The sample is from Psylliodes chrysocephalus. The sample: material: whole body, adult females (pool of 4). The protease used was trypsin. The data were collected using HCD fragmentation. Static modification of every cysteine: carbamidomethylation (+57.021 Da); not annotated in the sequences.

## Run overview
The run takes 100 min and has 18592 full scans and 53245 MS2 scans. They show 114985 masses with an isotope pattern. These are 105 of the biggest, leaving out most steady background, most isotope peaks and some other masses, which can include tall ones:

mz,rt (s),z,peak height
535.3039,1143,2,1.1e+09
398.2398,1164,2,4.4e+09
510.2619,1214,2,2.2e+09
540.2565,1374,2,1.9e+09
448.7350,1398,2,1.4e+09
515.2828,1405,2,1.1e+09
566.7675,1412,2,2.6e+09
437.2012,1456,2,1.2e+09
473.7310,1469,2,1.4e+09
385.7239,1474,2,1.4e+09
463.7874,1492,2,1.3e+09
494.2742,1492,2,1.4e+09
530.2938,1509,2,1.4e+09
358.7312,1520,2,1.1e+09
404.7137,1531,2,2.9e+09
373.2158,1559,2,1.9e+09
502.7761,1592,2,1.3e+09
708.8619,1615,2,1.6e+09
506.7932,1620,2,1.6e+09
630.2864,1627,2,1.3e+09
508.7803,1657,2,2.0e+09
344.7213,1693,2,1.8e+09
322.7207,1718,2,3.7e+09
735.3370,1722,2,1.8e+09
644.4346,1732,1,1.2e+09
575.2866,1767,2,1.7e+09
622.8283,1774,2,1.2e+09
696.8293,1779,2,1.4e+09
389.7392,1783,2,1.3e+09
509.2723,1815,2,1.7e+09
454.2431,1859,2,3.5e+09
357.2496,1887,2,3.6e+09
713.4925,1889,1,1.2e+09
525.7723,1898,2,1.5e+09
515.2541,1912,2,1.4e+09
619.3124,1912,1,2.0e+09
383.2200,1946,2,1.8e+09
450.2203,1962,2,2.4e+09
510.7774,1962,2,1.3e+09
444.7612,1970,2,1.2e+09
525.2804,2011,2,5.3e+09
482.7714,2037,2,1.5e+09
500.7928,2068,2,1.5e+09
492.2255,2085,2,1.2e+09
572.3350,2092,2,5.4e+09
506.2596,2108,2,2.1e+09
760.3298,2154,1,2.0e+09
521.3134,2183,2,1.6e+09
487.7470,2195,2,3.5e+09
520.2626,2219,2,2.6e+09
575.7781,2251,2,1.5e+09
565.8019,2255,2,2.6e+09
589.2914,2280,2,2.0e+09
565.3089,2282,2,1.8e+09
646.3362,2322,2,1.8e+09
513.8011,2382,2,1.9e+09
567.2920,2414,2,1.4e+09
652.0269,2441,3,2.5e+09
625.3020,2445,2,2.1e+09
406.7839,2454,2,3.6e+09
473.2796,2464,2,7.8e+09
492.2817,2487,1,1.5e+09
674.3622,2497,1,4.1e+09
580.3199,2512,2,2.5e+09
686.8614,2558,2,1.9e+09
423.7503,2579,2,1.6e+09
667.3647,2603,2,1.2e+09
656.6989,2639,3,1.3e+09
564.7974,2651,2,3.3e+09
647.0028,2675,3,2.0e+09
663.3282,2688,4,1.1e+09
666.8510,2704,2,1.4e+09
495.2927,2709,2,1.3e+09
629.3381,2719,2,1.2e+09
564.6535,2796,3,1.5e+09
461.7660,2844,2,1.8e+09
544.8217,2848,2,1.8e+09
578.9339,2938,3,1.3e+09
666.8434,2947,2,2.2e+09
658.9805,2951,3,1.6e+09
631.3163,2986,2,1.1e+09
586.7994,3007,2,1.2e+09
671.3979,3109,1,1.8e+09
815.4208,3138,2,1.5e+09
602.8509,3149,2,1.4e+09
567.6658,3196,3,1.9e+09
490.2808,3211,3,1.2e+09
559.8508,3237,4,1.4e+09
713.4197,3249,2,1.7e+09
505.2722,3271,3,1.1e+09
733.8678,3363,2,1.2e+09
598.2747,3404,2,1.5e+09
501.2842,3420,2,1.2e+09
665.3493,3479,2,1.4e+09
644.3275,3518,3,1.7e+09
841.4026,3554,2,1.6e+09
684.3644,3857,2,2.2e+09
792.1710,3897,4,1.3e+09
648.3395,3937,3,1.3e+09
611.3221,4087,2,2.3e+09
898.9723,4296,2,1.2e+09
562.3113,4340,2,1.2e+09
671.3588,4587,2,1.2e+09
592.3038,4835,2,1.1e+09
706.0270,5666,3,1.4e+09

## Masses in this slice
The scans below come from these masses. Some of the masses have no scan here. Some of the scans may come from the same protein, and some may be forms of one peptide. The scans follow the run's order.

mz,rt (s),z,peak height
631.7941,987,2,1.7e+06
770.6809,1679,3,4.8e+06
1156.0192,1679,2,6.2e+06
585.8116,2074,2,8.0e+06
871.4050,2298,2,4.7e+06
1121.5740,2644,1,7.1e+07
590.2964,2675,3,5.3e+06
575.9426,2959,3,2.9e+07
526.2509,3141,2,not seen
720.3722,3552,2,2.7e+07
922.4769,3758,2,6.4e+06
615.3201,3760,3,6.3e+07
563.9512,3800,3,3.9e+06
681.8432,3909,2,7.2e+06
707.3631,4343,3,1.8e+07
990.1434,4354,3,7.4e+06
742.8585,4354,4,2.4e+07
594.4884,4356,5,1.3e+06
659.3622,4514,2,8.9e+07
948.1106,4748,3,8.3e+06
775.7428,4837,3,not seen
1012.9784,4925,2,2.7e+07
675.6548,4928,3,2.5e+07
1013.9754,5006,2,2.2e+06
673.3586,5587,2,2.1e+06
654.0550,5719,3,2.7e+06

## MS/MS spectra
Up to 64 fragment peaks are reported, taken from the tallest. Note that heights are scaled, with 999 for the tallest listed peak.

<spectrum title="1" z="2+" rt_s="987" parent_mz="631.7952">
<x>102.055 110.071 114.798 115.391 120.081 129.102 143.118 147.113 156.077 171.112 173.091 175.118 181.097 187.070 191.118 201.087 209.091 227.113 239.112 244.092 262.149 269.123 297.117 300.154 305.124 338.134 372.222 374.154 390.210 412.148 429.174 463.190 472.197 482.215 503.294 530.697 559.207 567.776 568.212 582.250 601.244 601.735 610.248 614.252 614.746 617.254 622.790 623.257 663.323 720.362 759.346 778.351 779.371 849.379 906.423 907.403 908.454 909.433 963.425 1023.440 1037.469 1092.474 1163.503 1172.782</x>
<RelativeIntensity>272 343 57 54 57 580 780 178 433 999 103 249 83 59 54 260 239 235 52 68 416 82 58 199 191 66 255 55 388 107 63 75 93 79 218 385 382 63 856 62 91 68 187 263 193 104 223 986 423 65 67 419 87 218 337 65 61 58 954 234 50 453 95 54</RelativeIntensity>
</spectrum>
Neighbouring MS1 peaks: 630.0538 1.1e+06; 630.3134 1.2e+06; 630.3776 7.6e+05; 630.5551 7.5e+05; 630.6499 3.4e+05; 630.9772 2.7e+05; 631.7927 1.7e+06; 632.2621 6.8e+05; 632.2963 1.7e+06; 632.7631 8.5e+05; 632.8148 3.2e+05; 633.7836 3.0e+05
Marked peaks: 102.055 -> imm(E), 143.118 -> a2, 171.112 -> b2, 173.091 -> int(AE-CO), 175.118 -> y1, 187.070 -> int(EG), 201.087 -> int(AE), 244.092 -> int(EGG), 262.149 -> y2, 300.154 -> b3, 390.210 -> y3, 482.215 -> y9(2+), 503.294 -> y4, 582.250 -> y11(2+), 622.790 -> prec-H2O(2+), 663.323 -> y5, 778.351 -> y6, 849.379 -> y7, 906.423 -> y8, 963.425 -> y9, 1092.474 -> y10, 1163.503 -> y11
Top hit: VAEGGADCLQSR (99%)

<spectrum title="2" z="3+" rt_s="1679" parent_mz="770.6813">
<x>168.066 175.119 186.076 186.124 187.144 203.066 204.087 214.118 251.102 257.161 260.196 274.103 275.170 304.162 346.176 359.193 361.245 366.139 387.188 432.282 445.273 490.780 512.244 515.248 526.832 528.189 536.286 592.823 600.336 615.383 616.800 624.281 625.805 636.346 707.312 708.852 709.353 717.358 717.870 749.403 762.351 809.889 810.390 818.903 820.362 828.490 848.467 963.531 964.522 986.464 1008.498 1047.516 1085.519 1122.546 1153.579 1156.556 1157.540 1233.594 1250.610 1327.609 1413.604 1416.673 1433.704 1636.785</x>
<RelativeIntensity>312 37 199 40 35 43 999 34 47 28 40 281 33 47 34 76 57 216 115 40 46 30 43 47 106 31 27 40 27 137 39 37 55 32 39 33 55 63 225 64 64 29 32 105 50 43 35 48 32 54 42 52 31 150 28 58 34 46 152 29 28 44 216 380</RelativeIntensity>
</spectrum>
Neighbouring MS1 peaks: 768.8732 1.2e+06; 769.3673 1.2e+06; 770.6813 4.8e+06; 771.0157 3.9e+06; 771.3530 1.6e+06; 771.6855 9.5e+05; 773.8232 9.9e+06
Marked peaks: 168.066 -> oxonium HexNAc-2H2O, 186.076 -> oxonium HexNAc-H2O, 186.124 -> int(VN-CO), 203.066 -> b2, 204.087 -> oxonium HexNAc, 214.118 -> int(VN), 260.196 -> y2, 274.103 -> b3, 359.193 -> a4, 361.245 -> y3, 366.139 -> oxonium HexHexNAc, 387.188 -> b4, 432.282 -> y4, 515.248 -> b5, 528.189 -> oxonium Hex2HexNAc, 717.358 -> Y0(2+), 818.903 -> Y1(2+), 1047.516 -> y9, 1433.704 -> Y0, 1636.785 -> Y1
Top hit: SDAIQNCVNATLK plus an N-glycan near 876 Da; its composition is open (90%)

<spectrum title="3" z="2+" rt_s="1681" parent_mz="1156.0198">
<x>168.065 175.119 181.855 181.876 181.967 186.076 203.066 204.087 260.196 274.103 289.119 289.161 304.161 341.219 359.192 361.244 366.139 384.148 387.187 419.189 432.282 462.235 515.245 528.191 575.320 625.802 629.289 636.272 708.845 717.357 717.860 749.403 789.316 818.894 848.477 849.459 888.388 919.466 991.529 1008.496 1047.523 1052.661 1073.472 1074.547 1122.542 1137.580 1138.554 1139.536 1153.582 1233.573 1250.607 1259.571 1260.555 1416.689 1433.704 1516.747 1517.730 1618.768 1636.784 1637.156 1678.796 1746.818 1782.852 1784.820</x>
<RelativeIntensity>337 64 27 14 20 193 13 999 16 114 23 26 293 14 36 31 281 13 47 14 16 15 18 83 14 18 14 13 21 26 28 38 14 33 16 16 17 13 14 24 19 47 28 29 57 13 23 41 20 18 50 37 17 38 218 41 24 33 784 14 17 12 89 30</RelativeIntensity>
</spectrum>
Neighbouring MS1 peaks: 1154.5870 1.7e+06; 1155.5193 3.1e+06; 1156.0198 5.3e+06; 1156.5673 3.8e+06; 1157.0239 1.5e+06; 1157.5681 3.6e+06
Marked peaks: 168.065 -> oxonium HexNAc-2H2O, 186.076 -> oxonium HexNAc-H2O, 203.066 -> b2, 204.087 -> oxonium HexNAc, 260.196 -> y2, 274.103 -> b3, 359.192 -> a4, 361.244 -> y3, 366.139 -> oxonium HexHexNAc, 387.187 -> b4, 432.282 -> y4, 515.245 -> b5, 528.191 -> oxonium Hex2HexNAc, 629.289 -> b6, 717.357 -> Y0(2+), 717.860 -> Y0(2+) 13C, 789.316 -> b7, 818.894 -> Y1(2+), 888.388 -> b8, 919.466 -> y8, 1047.523 -> y9, 1073.472 -> b10, 1433.704 -> Y0, 1636.784 -> Y1, 1782.852 -> Y1+Fuc
Top hit: SDAIQNCVN(+876.32)ATLK picked at isotope +1 (90%)

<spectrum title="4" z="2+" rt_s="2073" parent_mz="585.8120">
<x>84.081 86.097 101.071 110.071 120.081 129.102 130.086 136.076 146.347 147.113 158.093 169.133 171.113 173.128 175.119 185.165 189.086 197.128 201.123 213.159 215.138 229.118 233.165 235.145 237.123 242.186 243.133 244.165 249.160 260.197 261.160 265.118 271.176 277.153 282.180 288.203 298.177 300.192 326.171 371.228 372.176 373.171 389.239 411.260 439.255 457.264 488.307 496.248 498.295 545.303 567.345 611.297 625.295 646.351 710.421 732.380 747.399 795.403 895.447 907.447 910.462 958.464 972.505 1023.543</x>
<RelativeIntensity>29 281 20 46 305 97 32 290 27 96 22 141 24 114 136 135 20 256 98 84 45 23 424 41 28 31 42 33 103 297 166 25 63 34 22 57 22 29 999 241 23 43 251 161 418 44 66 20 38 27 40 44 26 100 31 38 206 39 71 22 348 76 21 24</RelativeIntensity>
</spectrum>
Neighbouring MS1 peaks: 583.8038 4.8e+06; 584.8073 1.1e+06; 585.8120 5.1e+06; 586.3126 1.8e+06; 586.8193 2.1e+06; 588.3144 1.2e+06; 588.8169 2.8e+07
Marked peaks: 86.097 -> imm(L/I), 101.071 -> imm(Q), 120.081 -> imm(F), 136.076 -> imm(Y), 158.093 -> y1-NH3, 175.119 -> y1, 233.165 -> a2, 261.160 -> b2, 271.176 -> y2-NH3, 288.203 -> y2, 545.303 -> y4, 646.351 -> y5, 747.399 -> y6, 910.462 -> y7, 1023.543 -> y8
Top hit: FLYTTQELR (99%)

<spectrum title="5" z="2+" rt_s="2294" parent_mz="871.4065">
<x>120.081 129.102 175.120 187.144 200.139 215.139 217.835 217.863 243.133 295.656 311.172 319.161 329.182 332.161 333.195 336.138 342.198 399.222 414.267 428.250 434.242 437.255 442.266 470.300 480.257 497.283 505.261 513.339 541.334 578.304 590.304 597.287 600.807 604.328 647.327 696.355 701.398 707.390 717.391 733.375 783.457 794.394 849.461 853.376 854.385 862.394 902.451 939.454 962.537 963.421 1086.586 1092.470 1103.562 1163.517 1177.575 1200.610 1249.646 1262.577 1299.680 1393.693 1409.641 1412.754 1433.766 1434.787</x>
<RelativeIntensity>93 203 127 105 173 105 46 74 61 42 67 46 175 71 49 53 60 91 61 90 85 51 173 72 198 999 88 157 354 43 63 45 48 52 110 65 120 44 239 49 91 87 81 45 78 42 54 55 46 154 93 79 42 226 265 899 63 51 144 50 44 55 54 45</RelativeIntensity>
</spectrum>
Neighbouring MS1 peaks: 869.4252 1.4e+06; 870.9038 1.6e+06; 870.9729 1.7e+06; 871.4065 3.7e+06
Marked peaks: 120.081 -> imm(F), 175.120 -> y1, 332.161 -> b3, 578.304 -> b5, 862.394 -> prec-NH3(2+), 963.421 -> y9, 1092.470 -> y10, 1163.517 -> y11, 1262.577 -> y12, 1409.641 -> y13
Top hit: LAM(+15.99)FVAEGGADCLQSR picked at isotope +1 (90%)

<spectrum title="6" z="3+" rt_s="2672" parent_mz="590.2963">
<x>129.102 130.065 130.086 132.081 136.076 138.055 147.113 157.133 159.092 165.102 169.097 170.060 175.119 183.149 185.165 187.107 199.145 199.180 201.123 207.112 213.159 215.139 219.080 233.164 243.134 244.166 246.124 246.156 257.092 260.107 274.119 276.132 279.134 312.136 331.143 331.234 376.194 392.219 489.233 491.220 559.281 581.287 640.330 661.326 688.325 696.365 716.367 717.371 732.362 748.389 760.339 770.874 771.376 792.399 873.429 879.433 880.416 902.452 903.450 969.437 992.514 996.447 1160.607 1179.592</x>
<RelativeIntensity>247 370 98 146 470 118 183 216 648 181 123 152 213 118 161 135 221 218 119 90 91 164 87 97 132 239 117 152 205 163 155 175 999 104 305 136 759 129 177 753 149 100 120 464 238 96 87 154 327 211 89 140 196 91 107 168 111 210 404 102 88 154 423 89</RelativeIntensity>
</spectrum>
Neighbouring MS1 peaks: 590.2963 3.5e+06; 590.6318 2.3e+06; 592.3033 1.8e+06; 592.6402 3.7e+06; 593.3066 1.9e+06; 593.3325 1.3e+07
Marked peaks: 159.092 -> imm(W), 175.119 -> y1, 246.124 -> a2, 274.119 -> b2, 376.194 -> y4, 491.220 -> y5, 640.330 -> y13-H2O(2+), 661.326 -> y7, 688.325 -> b6-H2O, 732.362 -> y8, 748.389 -> y15(2+), 879.433 -> y9, 992.514 -> y10, 1160.607 -> y12, 1179.592 -> b11
Top hit: WSPTHPALFAAVDGSGR (99%)

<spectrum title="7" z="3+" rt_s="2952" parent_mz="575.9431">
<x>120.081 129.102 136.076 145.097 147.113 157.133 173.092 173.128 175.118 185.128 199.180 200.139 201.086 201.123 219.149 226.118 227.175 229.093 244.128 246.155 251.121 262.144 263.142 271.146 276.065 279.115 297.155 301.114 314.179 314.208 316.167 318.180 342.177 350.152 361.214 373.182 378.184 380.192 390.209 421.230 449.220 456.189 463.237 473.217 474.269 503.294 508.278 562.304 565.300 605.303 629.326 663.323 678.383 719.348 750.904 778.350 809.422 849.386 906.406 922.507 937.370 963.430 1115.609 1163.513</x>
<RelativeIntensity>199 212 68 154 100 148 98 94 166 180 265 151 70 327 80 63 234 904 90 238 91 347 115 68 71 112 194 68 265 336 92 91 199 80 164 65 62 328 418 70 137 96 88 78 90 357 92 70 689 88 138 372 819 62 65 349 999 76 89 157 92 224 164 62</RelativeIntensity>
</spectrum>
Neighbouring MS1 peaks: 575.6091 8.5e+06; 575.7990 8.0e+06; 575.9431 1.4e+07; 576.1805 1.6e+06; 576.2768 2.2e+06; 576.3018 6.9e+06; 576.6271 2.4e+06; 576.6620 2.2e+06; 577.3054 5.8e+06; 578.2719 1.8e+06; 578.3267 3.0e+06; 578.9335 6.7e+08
Marked peaks: 120.081 -> imm(F), 157.133 -> a2, 175.118 -> y1, 185.128 -> b2, 301.114 -> int(GGAD), 316.167 -> b3, 318.180 -> int(FVA), 350.152 -> int(AMF), 373.182 -> y3-NH3, 378.184 -> int(MFV), 390.209 -> y3, 449.220 -> int(AMFV), 463.237 -> b4, 473.217 -> y9-H2O(2+), 503.294 -> y4, 562.304 -> b5, 663.323 -> y5, 778.350 -> y6, 849.386 -> y7, 906.406 -> y8, 963.430 -> y9, 1163.513 -> y11
Top hit: LAMFVAEGGADCLQSR picked at isotope +1 (99%)

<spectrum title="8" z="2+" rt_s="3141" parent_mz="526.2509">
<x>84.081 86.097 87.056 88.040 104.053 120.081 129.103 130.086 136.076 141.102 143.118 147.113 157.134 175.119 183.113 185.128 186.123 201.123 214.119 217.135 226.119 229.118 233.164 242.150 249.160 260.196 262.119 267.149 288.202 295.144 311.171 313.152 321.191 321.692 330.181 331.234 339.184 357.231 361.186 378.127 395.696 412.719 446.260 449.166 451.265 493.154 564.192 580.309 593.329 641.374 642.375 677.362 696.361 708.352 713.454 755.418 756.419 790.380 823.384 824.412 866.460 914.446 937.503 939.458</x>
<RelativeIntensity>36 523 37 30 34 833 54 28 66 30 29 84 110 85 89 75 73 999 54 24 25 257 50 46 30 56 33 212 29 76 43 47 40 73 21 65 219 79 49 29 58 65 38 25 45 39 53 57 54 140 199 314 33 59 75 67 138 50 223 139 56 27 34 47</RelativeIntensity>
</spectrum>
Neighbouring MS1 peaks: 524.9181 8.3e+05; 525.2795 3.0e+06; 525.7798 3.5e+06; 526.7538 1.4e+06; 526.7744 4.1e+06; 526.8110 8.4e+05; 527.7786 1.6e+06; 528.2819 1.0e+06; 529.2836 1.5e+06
Marked peaks: 84.081 -> imm(K-NH3), 86.097 -> imm(L/I), 88.040 -> a1, 120.081 -> imm(F), 129.103 -> y1-H2O, 130.086 -> y1-NH3, 147.113 -> y1, 157.134 -> int(AL-CO), 185.128 -> int(AL), 201.123 -> a2, 229.118 -> b2, 260.196 -> y2, 331.234 -> y3, 378.127 -> int(DDF), 446.260 -> y4, 449.166 -> int(DFDA), 493.154 -> int(DDFD), 593.329 -> y5, 708.352 -> y6, 823.384 -> y7
Top hit: DLDDFDALK (99%)

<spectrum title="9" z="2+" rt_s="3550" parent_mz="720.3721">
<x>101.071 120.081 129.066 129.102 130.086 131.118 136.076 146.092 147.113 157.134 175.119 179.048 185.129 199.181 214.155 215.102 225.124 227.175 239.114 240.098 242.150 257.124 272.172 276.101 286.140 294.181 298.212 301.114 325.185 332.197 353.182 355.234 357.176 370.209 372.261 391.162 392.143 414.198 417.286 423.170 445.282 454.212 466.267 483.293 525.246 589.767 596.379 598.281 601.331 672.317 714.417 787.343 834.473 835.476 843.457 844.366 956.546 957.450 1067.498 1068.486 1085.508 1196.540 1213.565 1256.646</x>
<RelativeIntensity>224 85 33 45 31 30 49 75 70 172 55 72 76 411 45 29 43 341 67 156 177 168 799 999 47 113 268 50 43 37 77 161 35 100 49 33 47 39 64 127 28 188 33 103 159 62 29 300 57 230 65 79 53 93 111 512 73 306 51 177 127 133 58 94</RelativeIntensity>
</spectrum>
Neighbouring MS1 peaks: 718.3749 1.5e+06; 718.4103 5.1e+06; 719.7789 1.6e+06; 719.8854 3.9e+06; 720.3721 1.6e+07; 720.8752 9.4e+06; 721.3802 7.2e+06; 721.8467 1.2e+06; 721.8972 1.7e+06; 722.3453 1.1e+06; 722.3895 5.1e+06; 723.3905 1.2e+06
Marked peaks: 101.071 -> imm(Q), 120.081 -> imm(F), 129.102 -> y1-H2O, 130.086 -> y1-NH3, 147.113 -> y1, 199.181 -> a2, 214.155 -> int(LQ-CO), 227.175 -> b2, 242.150 -> int(LQ), 257.124 -> int(QQ), 286.140 -> int(LGD), 294.181 -> y2, 355.234 -> b3, 370.209 -> int(LQQ), 391.162 -> int(GDFA), 414.198 -> int(QLGD), 454.212 -> y3, 466.267 -> b4-NH3, 483.293 -> b4, 525.246 -> y4, 596.379 -> b5, 598.281 -> y10-H2O(2+), 672.317 -> y5, 787.343 -> y6, 844.366 -> y7, 957.450 -> y8, 1067.498 -> y9-H2O, 1068.486 -> y9-NH3, 1085.508 -> y9, 1196.540 -> y10-NH3, 1213.565 -> y10
Top hit: ILQQLGDFACFK (99%)

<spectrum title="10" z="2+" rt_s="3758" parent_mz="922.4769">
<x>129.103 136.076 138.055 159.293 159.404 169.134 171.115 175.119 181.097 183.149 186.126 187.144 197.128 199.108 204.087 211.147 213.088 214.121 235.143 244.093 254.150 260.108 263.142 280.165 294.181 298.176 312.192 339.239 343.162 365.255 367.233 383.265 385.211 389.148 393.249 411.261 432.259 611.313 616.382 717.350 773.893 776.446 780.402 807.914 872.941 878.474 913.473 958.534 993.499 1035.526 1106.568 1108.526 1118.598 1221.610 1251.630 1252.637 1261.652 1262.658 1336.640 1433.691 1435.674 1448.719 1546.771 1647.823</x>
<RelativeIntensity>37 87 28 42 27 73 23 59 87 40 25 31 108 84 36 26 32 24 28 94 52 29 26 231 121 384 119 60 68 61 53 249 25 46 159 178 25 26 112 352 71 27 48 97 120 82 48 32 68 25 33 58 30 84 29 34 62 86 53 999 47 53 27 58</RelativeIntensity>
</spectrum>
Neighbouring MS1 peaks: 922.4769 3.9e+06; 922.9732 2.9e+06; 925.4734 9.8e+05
Marked peaks: 169.134 -> a2, 171.115 -> int(PT-CO), 175.119 -> y1, 181.097 -> int(PT-H2O), 197.128 -> b2, 199.108 -> int(PT), 213.088 -> int(PD), 280.165 -> b3-H2O, 294.181 -> int(PTI-H2O), 298.176 -> b3, 312.192 -> int(PTI), 383.265 -> a4, 393.249 -> b4-H2O, 411.261 -> b4, 432.259 -> y3, 611.313 -> y10(2+), 616.382 -> y5, 717.350 -> y12(2+), 773.893 -> y13(2+), 872.941 -> y15(2+), 878.474 -> y7, 913.473 -> prec-H2O(2+), 993.499 -> y8, 1108.526 -> y9, 1221.610 -> y10, 1336.640 -> y11, 1433.691 -> y12, 1546.771 -> y13, 1647.823 -> y14
Top hit: VPTIPDLDDFDALKER (99%)

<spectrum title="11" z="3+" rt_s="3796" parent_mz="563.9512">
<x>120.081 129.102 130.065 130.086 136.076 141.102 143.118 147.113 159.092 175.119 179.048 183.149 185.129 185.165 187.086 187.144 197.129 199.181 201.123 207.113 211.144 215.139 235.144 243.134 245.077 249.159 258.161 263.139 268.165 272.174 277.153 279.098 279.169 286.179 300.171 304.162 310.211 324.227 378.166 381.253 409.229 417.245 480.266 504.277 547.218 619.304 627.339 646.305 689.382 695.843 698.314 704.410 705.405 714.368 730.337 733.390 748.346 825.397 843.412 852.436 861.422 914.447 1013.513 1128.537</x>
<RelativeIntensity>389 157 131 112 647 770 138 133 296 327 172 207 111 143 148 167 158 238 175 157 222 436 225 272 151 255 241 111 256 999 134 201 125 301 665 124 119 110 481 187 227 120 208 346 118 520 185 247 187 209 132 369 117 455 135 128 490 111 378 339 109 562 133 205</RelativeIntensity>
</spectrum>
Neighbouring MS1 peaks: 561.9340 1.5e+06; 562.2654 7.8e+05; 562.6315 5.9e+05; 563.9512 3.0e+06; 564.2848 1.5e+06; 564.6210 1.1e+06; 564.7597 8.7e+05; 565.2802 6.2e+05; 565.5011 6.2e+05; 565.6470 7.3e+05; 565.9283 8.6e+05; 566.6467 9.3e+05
Marked peaks: 120.081 -> imm(F), 136.076 -> imm(Y), 159.092 -> imm(W), 175.119 -> y1, 272.174 -> y2, 300.171 -> b2, 378.166 -> int(VYD), 409.229 -> y3, 480.266 -> y4, 627.339 -> y5, 646.305 -> y11(2+), 695.843 -> y12(2+), 714.368 -> y6, 825.397 -> y7-H2O, 843.412 -> y7, 914.447 -> y8, 1013.513 -> y9, 1128.537 -> y10
Top hit: IWVYDVAESFAHPR (99%)

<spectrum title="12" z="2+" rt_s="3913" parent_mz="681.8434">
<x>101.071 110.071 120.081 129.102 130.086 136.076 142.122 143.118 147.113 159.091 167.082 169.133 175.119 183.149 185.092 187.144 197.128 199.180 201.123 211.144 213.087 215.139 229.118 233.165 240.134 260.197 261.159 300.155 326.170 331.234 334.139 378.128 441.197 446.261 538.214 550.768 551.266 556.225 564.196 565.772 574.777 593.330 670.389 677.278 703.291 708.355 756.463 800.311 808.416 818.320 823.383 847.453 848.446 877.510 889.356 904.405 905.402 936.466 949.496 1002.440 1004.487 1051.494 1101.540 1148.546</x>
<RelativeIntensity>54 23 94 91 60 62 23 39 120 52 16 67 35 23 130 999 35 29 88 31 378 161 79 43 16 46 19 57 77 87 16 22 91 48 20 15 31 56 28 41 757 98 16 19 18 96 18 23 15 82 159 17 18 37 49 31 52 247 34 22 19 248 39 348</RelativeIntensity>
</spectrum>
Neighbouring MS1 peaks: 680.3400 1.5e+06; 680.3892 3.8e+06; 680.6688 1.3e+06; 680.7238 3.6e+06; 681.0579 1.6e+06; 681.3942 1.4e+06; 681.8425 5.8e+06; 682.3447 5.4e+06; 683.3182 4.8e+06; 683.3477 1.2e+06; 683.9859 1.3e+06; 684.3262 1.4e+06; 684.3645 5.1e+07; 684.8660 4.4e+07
Against scan 8, this peptide measures about 311.18 Da heavier. The peaks in common include that scan's y1, y2, y3, y4, y5, y6 and y7.
Marked peaks: 120.081 -> imm(F), 129.102 -> y1-H2O, 130.086 -> y1-NH3, 147.113 -> y1, 183.149 -> int(IP-CO), 185.092 -> int(PD-CO), 187.144 -> a2, 197.128 -> b2-H2O, 201.123 -> int(DL-CO), 211.144 -> int(IP), 213.087 -> int(PD), 215.139 -> b2, 229.118 -> int(DL), 260.197 -> y2, 300.155 -> int(DAL), 326.170 -> int(IPD), 331.234 -> y3, 334.139 -> int(FDA), 378.128 -> int(DDF), 441.197 -> int(PDLD), 446.261 -> y4, 556.225 -> int(PDLDD), 565.772 -> y10-H2O(2+), 574.777 -> y10(2+), 593.330 -> y5, 703.291 -> int(PDLDDF), 708.355 -> y6, 823.383 -> y7, 936.466 -> y8, 1051.494 -> y9, 1148.546 -> y10
Top hit: TIPDLDDFDALK (99%)

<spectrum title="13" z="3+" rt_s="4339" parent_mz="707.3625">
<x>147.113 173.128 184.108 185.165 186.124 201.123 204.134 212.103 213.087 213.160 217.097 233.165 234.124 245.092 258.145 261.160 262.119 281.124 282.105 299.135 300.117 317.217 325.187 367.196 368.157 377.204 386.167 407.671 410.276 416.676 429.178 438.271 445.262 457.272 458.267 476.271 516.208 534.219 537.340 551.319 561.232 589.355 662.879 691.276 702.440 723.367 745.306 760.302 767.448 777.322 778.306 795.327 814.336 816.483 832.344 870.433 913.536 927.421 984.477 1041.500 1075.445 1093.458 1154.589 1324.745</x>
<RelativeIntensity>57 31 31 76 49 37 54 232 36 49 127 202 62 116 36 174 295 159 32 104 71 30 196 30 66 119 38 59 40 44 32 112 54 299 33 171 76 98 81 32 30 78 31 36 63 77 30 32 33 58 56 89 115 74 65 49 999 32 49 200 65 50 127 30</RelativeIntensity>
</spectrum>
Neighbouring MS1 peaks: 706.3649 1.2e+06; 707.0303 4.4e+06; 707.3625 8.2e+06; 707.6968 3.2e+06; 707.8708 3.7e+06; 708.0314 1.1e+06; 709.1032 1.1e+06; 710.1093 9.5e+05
Marked peaks: 147.113 -> y1, 173.128 -> int(SI-CO), 184.108 -> int(NP-CO), 185.165 -> int(IV-CO), 201.123 -> int(SI), 212.103 -> int(NP), 213.087 -> int(PD), 213.160 -> int(IV), 234.124 -> a2, 245.092 -> b2-NH3, 258.145 -> y2-H2O, 262.119 -> b2, 281.124 -> int(SPN-H2O), 299.135 -> int(SPN), 300.117 -> int(PDS), 325.187 -> int(IPN), 377.204 -> y3, 386.167 -> int(SPNS), 438.271 -> int(IPNL), 457.272 -> y8(2+), 476.271 -> y4, 534.219 -> int(PDSFS), 537.340 -> int(PNLIV), 561.232 -> b5, 589.355 -> y5, 662.879 -> y12(2+), 691.276 -> b6-NH3, 702.440 -> y6, 777.322 -> b7-H2O, 778.306 -> b7-NH3, 795.327 -> b7, 816.483 -> y7, 913.536 -> y8, 1075.445 -> b10-H2O, 1093.458 -> b10, 1324.745 -> y12
Top hit: FNPDSFSPNSIPNLIVTEK picked at isotope +1 (99%)

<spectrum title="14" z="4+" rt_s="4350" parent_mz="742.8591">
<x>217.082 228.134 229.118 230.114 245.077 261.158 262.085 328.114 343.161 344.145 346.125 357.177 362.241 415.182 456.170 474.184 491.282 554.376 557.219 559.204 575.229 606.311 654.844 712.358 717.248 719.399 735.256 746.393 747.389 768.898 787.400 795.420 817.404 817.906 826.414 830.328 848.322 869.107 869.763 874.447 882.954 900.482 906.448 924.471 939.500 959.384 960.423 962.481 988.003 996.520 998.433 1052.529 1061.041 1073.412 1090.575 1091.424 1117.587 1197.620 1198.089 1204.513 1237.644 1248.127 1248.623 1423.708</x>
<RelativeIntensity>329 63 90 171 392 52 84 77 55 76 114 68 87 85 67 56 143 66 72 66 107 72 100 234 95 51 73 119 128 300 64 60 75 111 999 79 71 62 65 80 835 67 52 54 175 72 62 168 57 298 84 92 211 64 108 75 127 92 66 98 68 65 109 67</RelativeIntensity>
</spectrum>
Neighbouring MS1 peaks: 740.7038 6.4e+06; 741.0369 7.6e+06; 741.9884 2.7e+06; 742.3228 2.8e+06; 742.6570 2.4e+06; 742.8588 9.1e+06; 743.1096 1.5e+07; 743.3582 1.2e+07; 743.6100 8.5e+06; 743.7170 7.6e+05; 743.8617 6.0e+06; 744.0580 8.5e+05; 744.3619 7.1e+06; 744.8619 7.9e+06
Marked peaks: 217.082 -> a2, 228.134 -> int(NL), 229.118 -> int(ID), 230.114 -> int(TQ), 245.077 -> b2, 262.085 -> int(TC), 328.114 -> b3-H2O, 344.145 -> int(DID), 346.125 -> b3, 357.177 -> int(LEN), 362.241 -> y3, 415.182 -> int(DIDA), 456.170 -> b4-H2O, 474.184 -> b4, 491.282 -> y4, 557.219 -> b5-H2O, 575.229 -> b5, 606.311 -> y5, 654.844 -> y11(2+), 712.358 -> y12(2+), 717.248 -> b6-H2O, 719.399 -> y6, 735.256 -> b6, 768.898 -> y13(2+), 817.404 -> y14-H2O(2+), 817.906 -> y14-NH3(2+), 826.414 -> y14(2+), 874.447 -> y15-NH3(2+), 882.954 -> y15(2+), 939.500 -> y16(2+), 959.384 -> b8-H2O, 962.481 -> y8, 988.003 -> y17-NH3(2+), 996.520 -> y17(2+), 1052.529 -> y18-NH3(2+), 1061.041 -> y18(2+), 1073.412 -> b9-H2O, 1090.575 -> y9, 1091.424 -> b9, 1117.587 -> y19(2+), 1204.513 -> b10, 1237.644 -> y10, 1248.127 -> y21(2+), 1248.623 -> y21(2+) 13C, 1423.708 -> y12
Top hit: DETQTCLENLIDIDAFKNELDESKK (99%)

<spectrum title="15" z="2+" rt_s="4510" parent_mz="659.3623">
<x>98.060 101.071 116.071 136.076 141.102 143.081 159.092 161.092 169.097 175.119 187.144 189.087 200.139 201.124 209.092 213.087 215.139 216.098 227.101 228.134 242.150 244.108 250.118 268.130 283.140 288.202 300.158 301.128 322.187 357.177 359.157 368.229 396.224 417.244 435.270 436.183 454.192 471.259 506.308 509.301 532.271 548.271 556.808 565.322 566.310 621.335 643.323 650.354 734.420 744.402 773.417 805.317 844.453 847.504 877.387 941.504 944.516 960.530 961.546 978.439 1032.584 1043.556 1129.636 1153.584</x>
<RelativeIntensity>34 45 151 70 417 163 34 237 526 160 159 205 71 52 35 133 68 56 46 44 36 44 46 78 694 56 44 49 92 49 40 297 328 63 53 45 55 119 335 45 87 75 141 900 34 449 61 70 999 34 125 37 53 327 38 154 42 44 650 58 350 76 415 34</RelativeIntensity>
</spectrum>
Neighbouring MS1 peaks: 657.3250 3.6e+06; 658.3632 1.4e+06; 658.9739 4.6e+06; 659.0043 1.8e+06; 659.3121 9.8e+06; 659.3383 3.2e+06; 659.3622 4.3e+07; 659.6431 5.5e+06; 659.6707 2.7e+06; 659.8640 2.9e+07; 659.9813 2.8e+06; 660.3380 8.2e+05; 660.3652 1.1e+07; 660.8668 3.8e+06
Marked peaks: 141.102 -> int(PA-CO), 161.092 -> a2, 169.097 -> int(PA), 175.119 -> y1, 189.087 -> b2, 200.139 -> int(NI-CO), 228.134 -> int(NI), 268.130 -> b3-H2O, 283.140 -> int(PAN), 322.187 -> y2, 357.177 -> b4, 396.224 -> int(PANI), 435.270 -> y3, 454.192 -> b5-NH3, 506.308 -> y4, 556.808 -> y10-NH3(2+), 565.322 -> y10(2+), 621.335 -> y5, 650.354 -> prec-H2O(2+), 734.420 -> y6, 847.504 -> y7, 944.516 -> y8-NH3, 961.546 -> y8, 1032.584 -> y9, 1129.636 -> y10
Top hit: STPANIIDALFR (99%)

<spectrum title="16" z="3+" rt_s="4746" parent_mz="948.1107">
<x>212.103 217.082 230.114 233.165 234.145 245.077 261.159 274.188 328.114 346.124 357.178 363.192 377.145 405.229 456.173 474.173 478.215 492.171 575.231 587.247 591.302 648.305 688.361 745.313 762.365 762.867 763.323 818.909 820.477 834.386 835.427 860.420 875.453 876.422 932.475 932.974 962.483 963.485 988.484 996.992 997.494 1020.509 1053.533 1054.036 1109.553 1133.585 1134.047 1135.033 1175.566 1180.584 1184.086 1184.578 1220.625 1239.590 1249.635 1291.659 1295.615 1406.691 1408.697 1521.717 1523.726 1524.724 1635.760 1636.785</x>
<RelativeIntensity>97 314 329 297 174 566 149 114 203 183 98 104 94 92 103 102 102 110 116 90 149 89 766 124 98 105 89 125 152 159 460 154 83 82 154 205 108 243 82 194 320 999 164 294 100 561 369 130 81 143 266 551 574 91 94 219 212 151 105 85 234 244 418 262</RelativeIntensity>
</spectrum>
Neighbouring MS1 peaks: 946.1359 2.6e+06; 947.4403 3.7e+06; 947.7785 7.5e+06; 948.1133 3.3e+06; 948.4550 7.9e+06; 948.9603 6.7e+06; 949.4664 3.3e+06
Marked peaks: 217.082 -> a2, 234.145 -> y2, 245.077 -> b2, 328.114 -> b3-H2O, 346.124 -> b3, 357.178 -> int(LEN), 363.192 -> y3, 456.173 -> b4-H2O, 478.215 -> y4, 575.231 -> b5, 591.302 -> y5, 648.305 -> y11(2+), 762.365 -> y13(2+), 762.867 -> y13(2+) 13C, 818.909 -> y14(2+), 834.386 -> y7, 875.453 -> y15(2+), 932.475 -> y16(2+), 932.974 -> y16(2+) 13C, 962.483 -> y8, 963.485 -> y8 13C, 988.484 -> y17-NH3(2+), 996.992 -> y17(2+), 997.494 -> y17(2+) 13C, 1053.533 -> y18(2+), 1054.036 -> y18(2+) 13C, 1109.553 -> y9, 1175.566 -> y20-NH3(2+), 1180.584 -> y10, 1184.086 -> y20(2+), 1239.590 -> b21(2+), 1295.615 -> y11, 1408.697 -> y12, 1523.726 -> y13, 1524.724 -> y13 13C
Top hit: DETQTCLENLIDIDAFKNELDESK picked at isotope +2 (90%) / DETQTCLEN(+0.98)LIDIDAFKNELDESK picked at isotope +1 (10%)

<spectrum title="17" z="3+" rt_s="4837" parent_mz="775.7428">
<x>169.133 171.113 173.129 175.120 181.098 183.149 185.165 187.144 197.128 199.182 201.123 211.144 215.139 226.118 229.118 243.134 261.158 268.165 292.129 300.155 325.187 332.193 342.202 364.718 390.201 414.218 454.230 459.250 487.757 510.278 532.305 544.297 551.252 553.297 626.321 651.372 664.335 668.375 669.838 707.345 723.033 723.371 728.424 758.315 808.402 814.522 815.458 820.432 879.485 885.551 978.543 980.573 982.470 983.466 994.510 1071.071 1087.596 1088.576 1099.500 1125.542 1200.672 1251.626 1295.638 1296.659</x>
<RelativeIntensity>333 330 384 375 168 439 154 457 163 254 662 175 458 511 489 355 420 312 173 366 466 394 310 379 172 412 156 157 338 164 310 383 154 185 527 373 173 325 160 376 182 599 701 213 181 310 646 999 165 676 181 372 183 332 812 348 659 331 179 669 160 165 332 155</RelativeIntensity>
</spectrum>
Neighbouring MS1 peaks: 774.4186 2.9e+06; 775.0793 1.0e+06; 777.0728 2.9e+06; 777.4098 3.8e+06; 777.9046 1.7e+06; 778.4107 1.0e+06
Marked peaks: 171.113 -> b2, 268.165 -> int(PLG), 342.202 -> int(EIV), 454.230 -> int(QDLP), 459.250 -> b9(2+), 544.297 -> b11(2+), 651.372 -> y5, 707.345 -> b7, 820.432 -> b8, 879.485 -> y7, 994.510 -> y8, 1087.596 -> b11, 1125.542 -> y9, 1200.672 -> b12, 1295.638 -> y11
Top hit: IGGVHQDLPLGLMDDIYEIVK (99%)

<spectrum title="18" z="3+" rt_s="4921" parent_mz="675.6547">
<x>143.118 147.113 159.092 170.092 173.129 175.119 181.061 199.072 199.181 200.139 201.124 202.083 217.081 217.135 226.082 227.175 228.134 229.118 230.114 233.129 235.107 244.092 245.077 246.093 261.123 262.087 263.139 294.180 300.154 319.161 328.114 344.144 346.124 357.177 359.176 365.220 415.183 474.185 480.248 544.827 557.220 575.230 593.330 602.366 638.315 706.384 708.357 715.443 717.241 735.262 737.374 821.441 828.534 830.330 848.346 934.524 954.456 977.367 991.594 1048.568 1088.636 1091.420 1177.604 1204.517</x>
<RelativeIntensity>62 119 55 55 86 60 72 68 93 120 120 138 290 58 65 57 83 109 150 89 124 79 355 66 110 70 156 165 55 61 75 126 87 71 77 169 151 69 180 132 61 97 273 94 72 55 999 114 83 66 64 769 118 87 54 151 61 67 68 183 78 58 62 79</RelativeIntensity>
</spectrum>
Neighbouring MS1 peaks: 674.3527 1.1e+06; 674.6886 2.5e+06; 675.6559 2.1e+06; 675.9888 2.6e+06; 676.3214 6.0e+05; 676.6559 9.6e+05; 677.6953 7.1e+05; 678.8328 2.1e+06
Relative to scan 14, this peptide measures about 943.47 Da lighter. Shared peaks include that scan's b2, b3, b4, b5, b6, b9 and b10. Shifted by that mass: scan 14's y9 to 147.113 (y1 here), y10 to 294.180 (y2 here), y12 to 480.248 (y4 here).
Marked peaks: 147.113 -> y1, 199.181 -> int(LI-CO), 200.139 -> int(NL-CO), 201.124 -> int(ID-CO), 217.081 -> a2, 226.082 -> int(EN-H2O), 227.175 -> int(LI), 228.134 -> int(NL), 229.118 -> int(ID), 230.114 -> int(TQ), 244.092 -> int(EN), 245.077 -> b2, 262.087 -> int(TC), 294.180 -> y2, 300.154 -> int(IDA), 328.114 -> b3-H2O, 344.144 -> int(DID), 346.124 -> b3, 357.177 -> int(LEN), 365.220 -> y3, 415.183 -> int(DIDA), 474.185 -> b4, 480.248 -> y4, 557.220 -> b5-H2O, 575.230 -> b5, 593.330 -> y5, 708.357 -> y6, 735.262 -> b6, 821.441 -> y7, 830.330 -> b7-H2O, 848.346 -> b7, 934.524 -> y8, 1048.568 -> y9, 1091.420 -> b9, 1177.604 -> y10, 1204.517 -> b10
Top hit: DETQTCLENLIDIDAFK (99%)

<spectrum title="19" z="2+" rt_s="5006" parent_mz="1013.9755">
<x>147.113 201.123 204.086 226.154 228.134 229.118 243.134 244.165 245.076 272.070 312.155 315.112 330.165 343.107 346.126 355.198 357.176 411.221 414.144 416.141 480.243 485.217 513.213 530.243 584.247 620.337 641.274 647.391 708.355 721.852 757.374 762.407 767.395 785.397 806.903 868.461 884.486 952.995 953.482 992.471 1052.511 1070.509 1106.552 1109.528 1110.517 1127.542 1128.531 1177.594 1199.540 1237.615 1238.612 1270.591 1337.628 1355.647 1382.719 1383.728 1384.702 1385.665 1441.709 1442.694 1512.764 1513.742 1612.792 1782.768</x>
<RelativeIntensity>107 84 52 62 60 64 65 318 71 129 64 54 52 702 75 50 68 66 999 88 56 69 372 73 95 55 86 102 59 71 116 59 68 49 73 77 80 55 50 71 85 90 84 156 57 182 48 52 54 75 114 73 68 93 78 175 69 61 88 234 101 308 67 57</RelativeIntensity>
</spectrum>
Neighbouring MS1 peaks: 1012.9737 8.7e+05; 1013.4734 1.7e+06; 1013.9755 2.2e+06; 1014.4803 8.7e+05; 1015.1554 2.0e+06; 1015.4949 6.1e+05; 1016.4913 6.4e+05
Marked peaks: 147.113 -> y1, 245.076 -> b2, 346.126 -> b3, 480.243 -> y4, 708.355 -> y6
Top hit: DETQTCLENLIDIDAFK picked at isotope +2 (40%) / DETQ(+0.98)TCLENLIDIDAFK picked at isotope +1 (15%) / ISEEACQSAQDHINSIPK (15%) / DETQTCLEN(+0.98)LIDIDAFK picked at isotope +1 (5%)

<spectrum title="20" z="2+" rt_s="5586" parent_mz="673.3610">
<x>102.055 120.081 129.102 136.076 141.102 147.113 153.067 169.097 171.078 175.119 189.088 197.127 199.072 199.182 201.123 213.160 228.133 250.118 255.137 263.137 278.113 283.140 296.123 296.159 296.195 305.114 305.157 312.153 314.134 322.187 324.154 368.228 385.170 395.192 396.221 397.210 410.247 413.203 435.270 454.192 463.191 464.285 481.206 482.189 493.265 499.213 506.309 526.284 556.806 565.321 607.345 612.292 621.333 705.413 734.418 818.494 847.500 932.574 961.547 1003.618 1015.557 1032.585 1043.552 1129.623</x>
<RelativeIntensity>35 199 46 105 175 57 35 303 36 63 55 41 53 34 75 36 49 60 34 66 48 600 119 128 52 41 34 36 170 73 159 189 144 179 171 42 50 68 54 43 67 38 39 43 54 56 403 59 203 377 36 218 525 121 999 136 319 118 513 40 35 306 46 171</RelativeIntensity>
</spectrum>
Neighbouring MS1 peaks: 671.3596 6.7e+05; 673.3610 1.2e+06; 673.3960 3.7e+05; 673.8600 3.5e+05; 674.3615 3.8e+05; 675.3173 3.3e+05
Marked peaks: 120.081 -> imm(F), 141.102 -> int(PA-CO), 169.097 -> int(PA), 175.119 -> y1, 189.088 -> a2, 199.072 -> b2-H2O, 228.133 -> int(NI), 283.140 -> int(PAN), 296.123 -> b3-H2O, 305.157 -> y2-NH3, 314.134 -> b3, 322.187 -> y2, 385.170 -> b4, 396.221 -> int(PANI), 435.270 -> y3, 481.206 -> b5-H2O, 482.189 -> b5-NH3, 499.213 -> b5, 506.309 -> y4, 556.806 -> y10-NH3(2+), 565.321 -> y10(2+), 612.292 -> b6, 621.333 -> y5, 734.418 -> y6, 847.500 -> y7, 961.547 -> y8, 1015.557 -> y9-NH3, 1032.585 -> y9, 1129.623 -> y10
Top hit: (+27.99)-STPANIIDALFR (50%) / S(+27.99)TPANIIDALFR (30%) / ST(+27.99)PANIIDALFR (10%)

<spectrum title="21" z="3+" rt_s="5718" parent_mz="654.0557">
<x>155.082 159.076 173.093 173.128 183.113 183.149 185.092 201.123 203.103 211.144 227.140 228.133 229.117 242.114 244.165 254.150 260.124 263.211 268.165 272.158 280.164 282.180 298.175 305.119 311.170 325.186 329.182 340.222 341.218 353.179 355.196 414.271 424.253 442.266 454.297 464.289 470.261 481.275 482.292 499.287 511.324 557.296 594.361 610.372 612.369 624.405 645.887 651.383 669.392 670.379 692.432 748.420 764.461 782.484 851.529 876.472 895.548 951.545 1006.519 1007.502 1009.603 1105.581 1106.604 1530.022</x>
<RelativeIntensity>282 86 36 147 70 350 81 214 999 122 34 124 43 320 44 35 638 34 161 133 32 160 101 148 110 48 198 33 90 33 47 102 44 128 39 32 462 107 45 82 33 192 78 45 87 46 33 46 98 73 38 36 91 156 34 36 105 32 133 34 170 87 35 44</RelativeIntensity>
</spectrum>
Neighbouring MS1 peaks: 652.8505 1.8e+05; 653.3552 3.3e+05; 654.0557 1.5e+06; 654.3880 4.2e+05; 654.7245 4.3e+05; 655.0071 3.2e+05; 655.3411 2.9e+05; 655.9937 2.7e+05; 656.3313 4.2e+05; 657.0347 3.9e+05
Marked peaks: nothing assigned
Top hit: not identified

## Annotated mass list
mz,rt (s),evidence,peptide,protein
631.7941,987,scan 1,VAEGGADCLQSR,Uncharacterized protein (A0A9P0CR19)
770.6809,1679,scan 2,"SDAIQNCVNATLK with an N-glycan of about 876 Da, composition not settled",Uncharacterized protein (A0A9P0CR19)
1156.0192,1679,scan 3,SDAIQNCVN(+876.32)ATLK picked at isotope +1,Uncharacterized protein (A0A9P0CR19)
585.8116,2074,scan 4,FLYTTQELR,Cytoplasmic dynein 1 intermediate chain (A0A9P0CZT1)
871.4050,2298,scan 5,LAM(+15.99)FVAEGGADCLQSR picked at isotope +1,Uncharacterized protein (A0A9P0CR19)
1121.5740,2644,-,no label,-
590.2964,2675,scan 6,WSPTHPALFAAVDGSGR,Cytoplasmic dynein 1 intermediate chain (A0A9P0CZT1)
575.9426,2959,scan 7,LAMFVAEGGADCLQSR picked at isotope +1,Uncharacterized protein (A0A9P0CR19)
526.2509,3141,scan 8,DLDDFDALK,Uncharacterized protein (A0A9P0CR19)
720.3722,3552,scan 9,ILQQLGDFACFK,Uncharacterized protein (A0A9P0CR19)
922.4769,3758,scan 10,VPTIPDLDDFDALKER,Uncharacterized protein (A0A9P0CR19)
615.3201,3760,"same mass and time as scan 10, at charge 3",VPTIPDLDDFDALKER,Uncharacterized protein (A0A9P0CR19)
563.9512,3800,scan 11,IWVYDVAESFAHPR,Cytoplasmic dynein 1 intermediate chain (A0A9P0CZT1)
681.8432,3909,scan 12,TIPDLDDFDALK,Uncharacterized protein (A0A9P0CR19)
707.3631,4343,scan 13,FNPDSFSPNSIPNLIVTEK picked at isotope +1,Uncharacterized protein (A0A9P0CR19)
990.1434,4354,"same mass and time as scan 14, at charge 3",DETQTCLENLIDIDAFKNELDESKK,Uncharacterized protein (A0A9P0CR19)
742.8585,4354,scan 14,DETQTCLENLIDIDAFKNELDESKK,Uncharacterized protein (A0A9P0CR19)
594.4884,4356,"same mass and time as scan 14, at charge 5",DETQTCLENLIDIDAFKNELDESKK,Uncharacterized protein (A0A9P0CR19)
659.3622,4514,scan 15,STPANIIDALFR,Uncharacterized protein (A0A9P0CR19)
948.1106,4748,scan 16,DETQTCLENLIDIDAFKNELDESK picked at isotope +2,Uncharacterized protein (A0A9P0CR19)
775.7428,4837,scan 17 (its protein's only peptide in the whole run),IGGVHQDLPLGLMDDIYEIVK,Complex I-49kD (A0A9P0D245) (rests on one peptide)
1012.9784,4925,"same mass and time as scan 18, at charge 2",DETQTCLENLIDIDAFK,Uncharacterized protein (A0A9P0CR19)
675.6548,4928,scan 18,DETQTCLENLIDIDAFK,Uncharacterized protein (A0A9P0CR19)
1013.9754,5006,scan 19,DETQTCLENLIDIDAFK picked at isotope +2 (only a guess),"Uncharacterized protein (A0A9P0CR19), if the peptide is right"
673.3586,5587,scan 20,(+27.99)-STPANIIDALFR (site uncertain),Uncharacterized protein (A0A9P0CR19)
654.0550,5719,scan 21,no label,-

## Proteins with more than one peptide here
- Scans 1, 2, 3, 5, 7, 8, 9, 10, 12, 13, 14, 15, 16, 18 and 20: 12 peptides of Uncharacterized protein (PSYICH_LOCUS5165, A0A9P0CR19). These scans cover residues 19-34, 52-76, 123-134, 139-186 and 208-219 of its 231 residues. Scan 19 may belong here too.
- Scans 4, 6 and 11: 3 peptides of Cytoplasmic dynein 1 intermediate chain (PSYICH_LOCUS11928, A0A9P0CZT1). These scans cover residues 540-556, 602-615 and 622-630 of its 662 residues.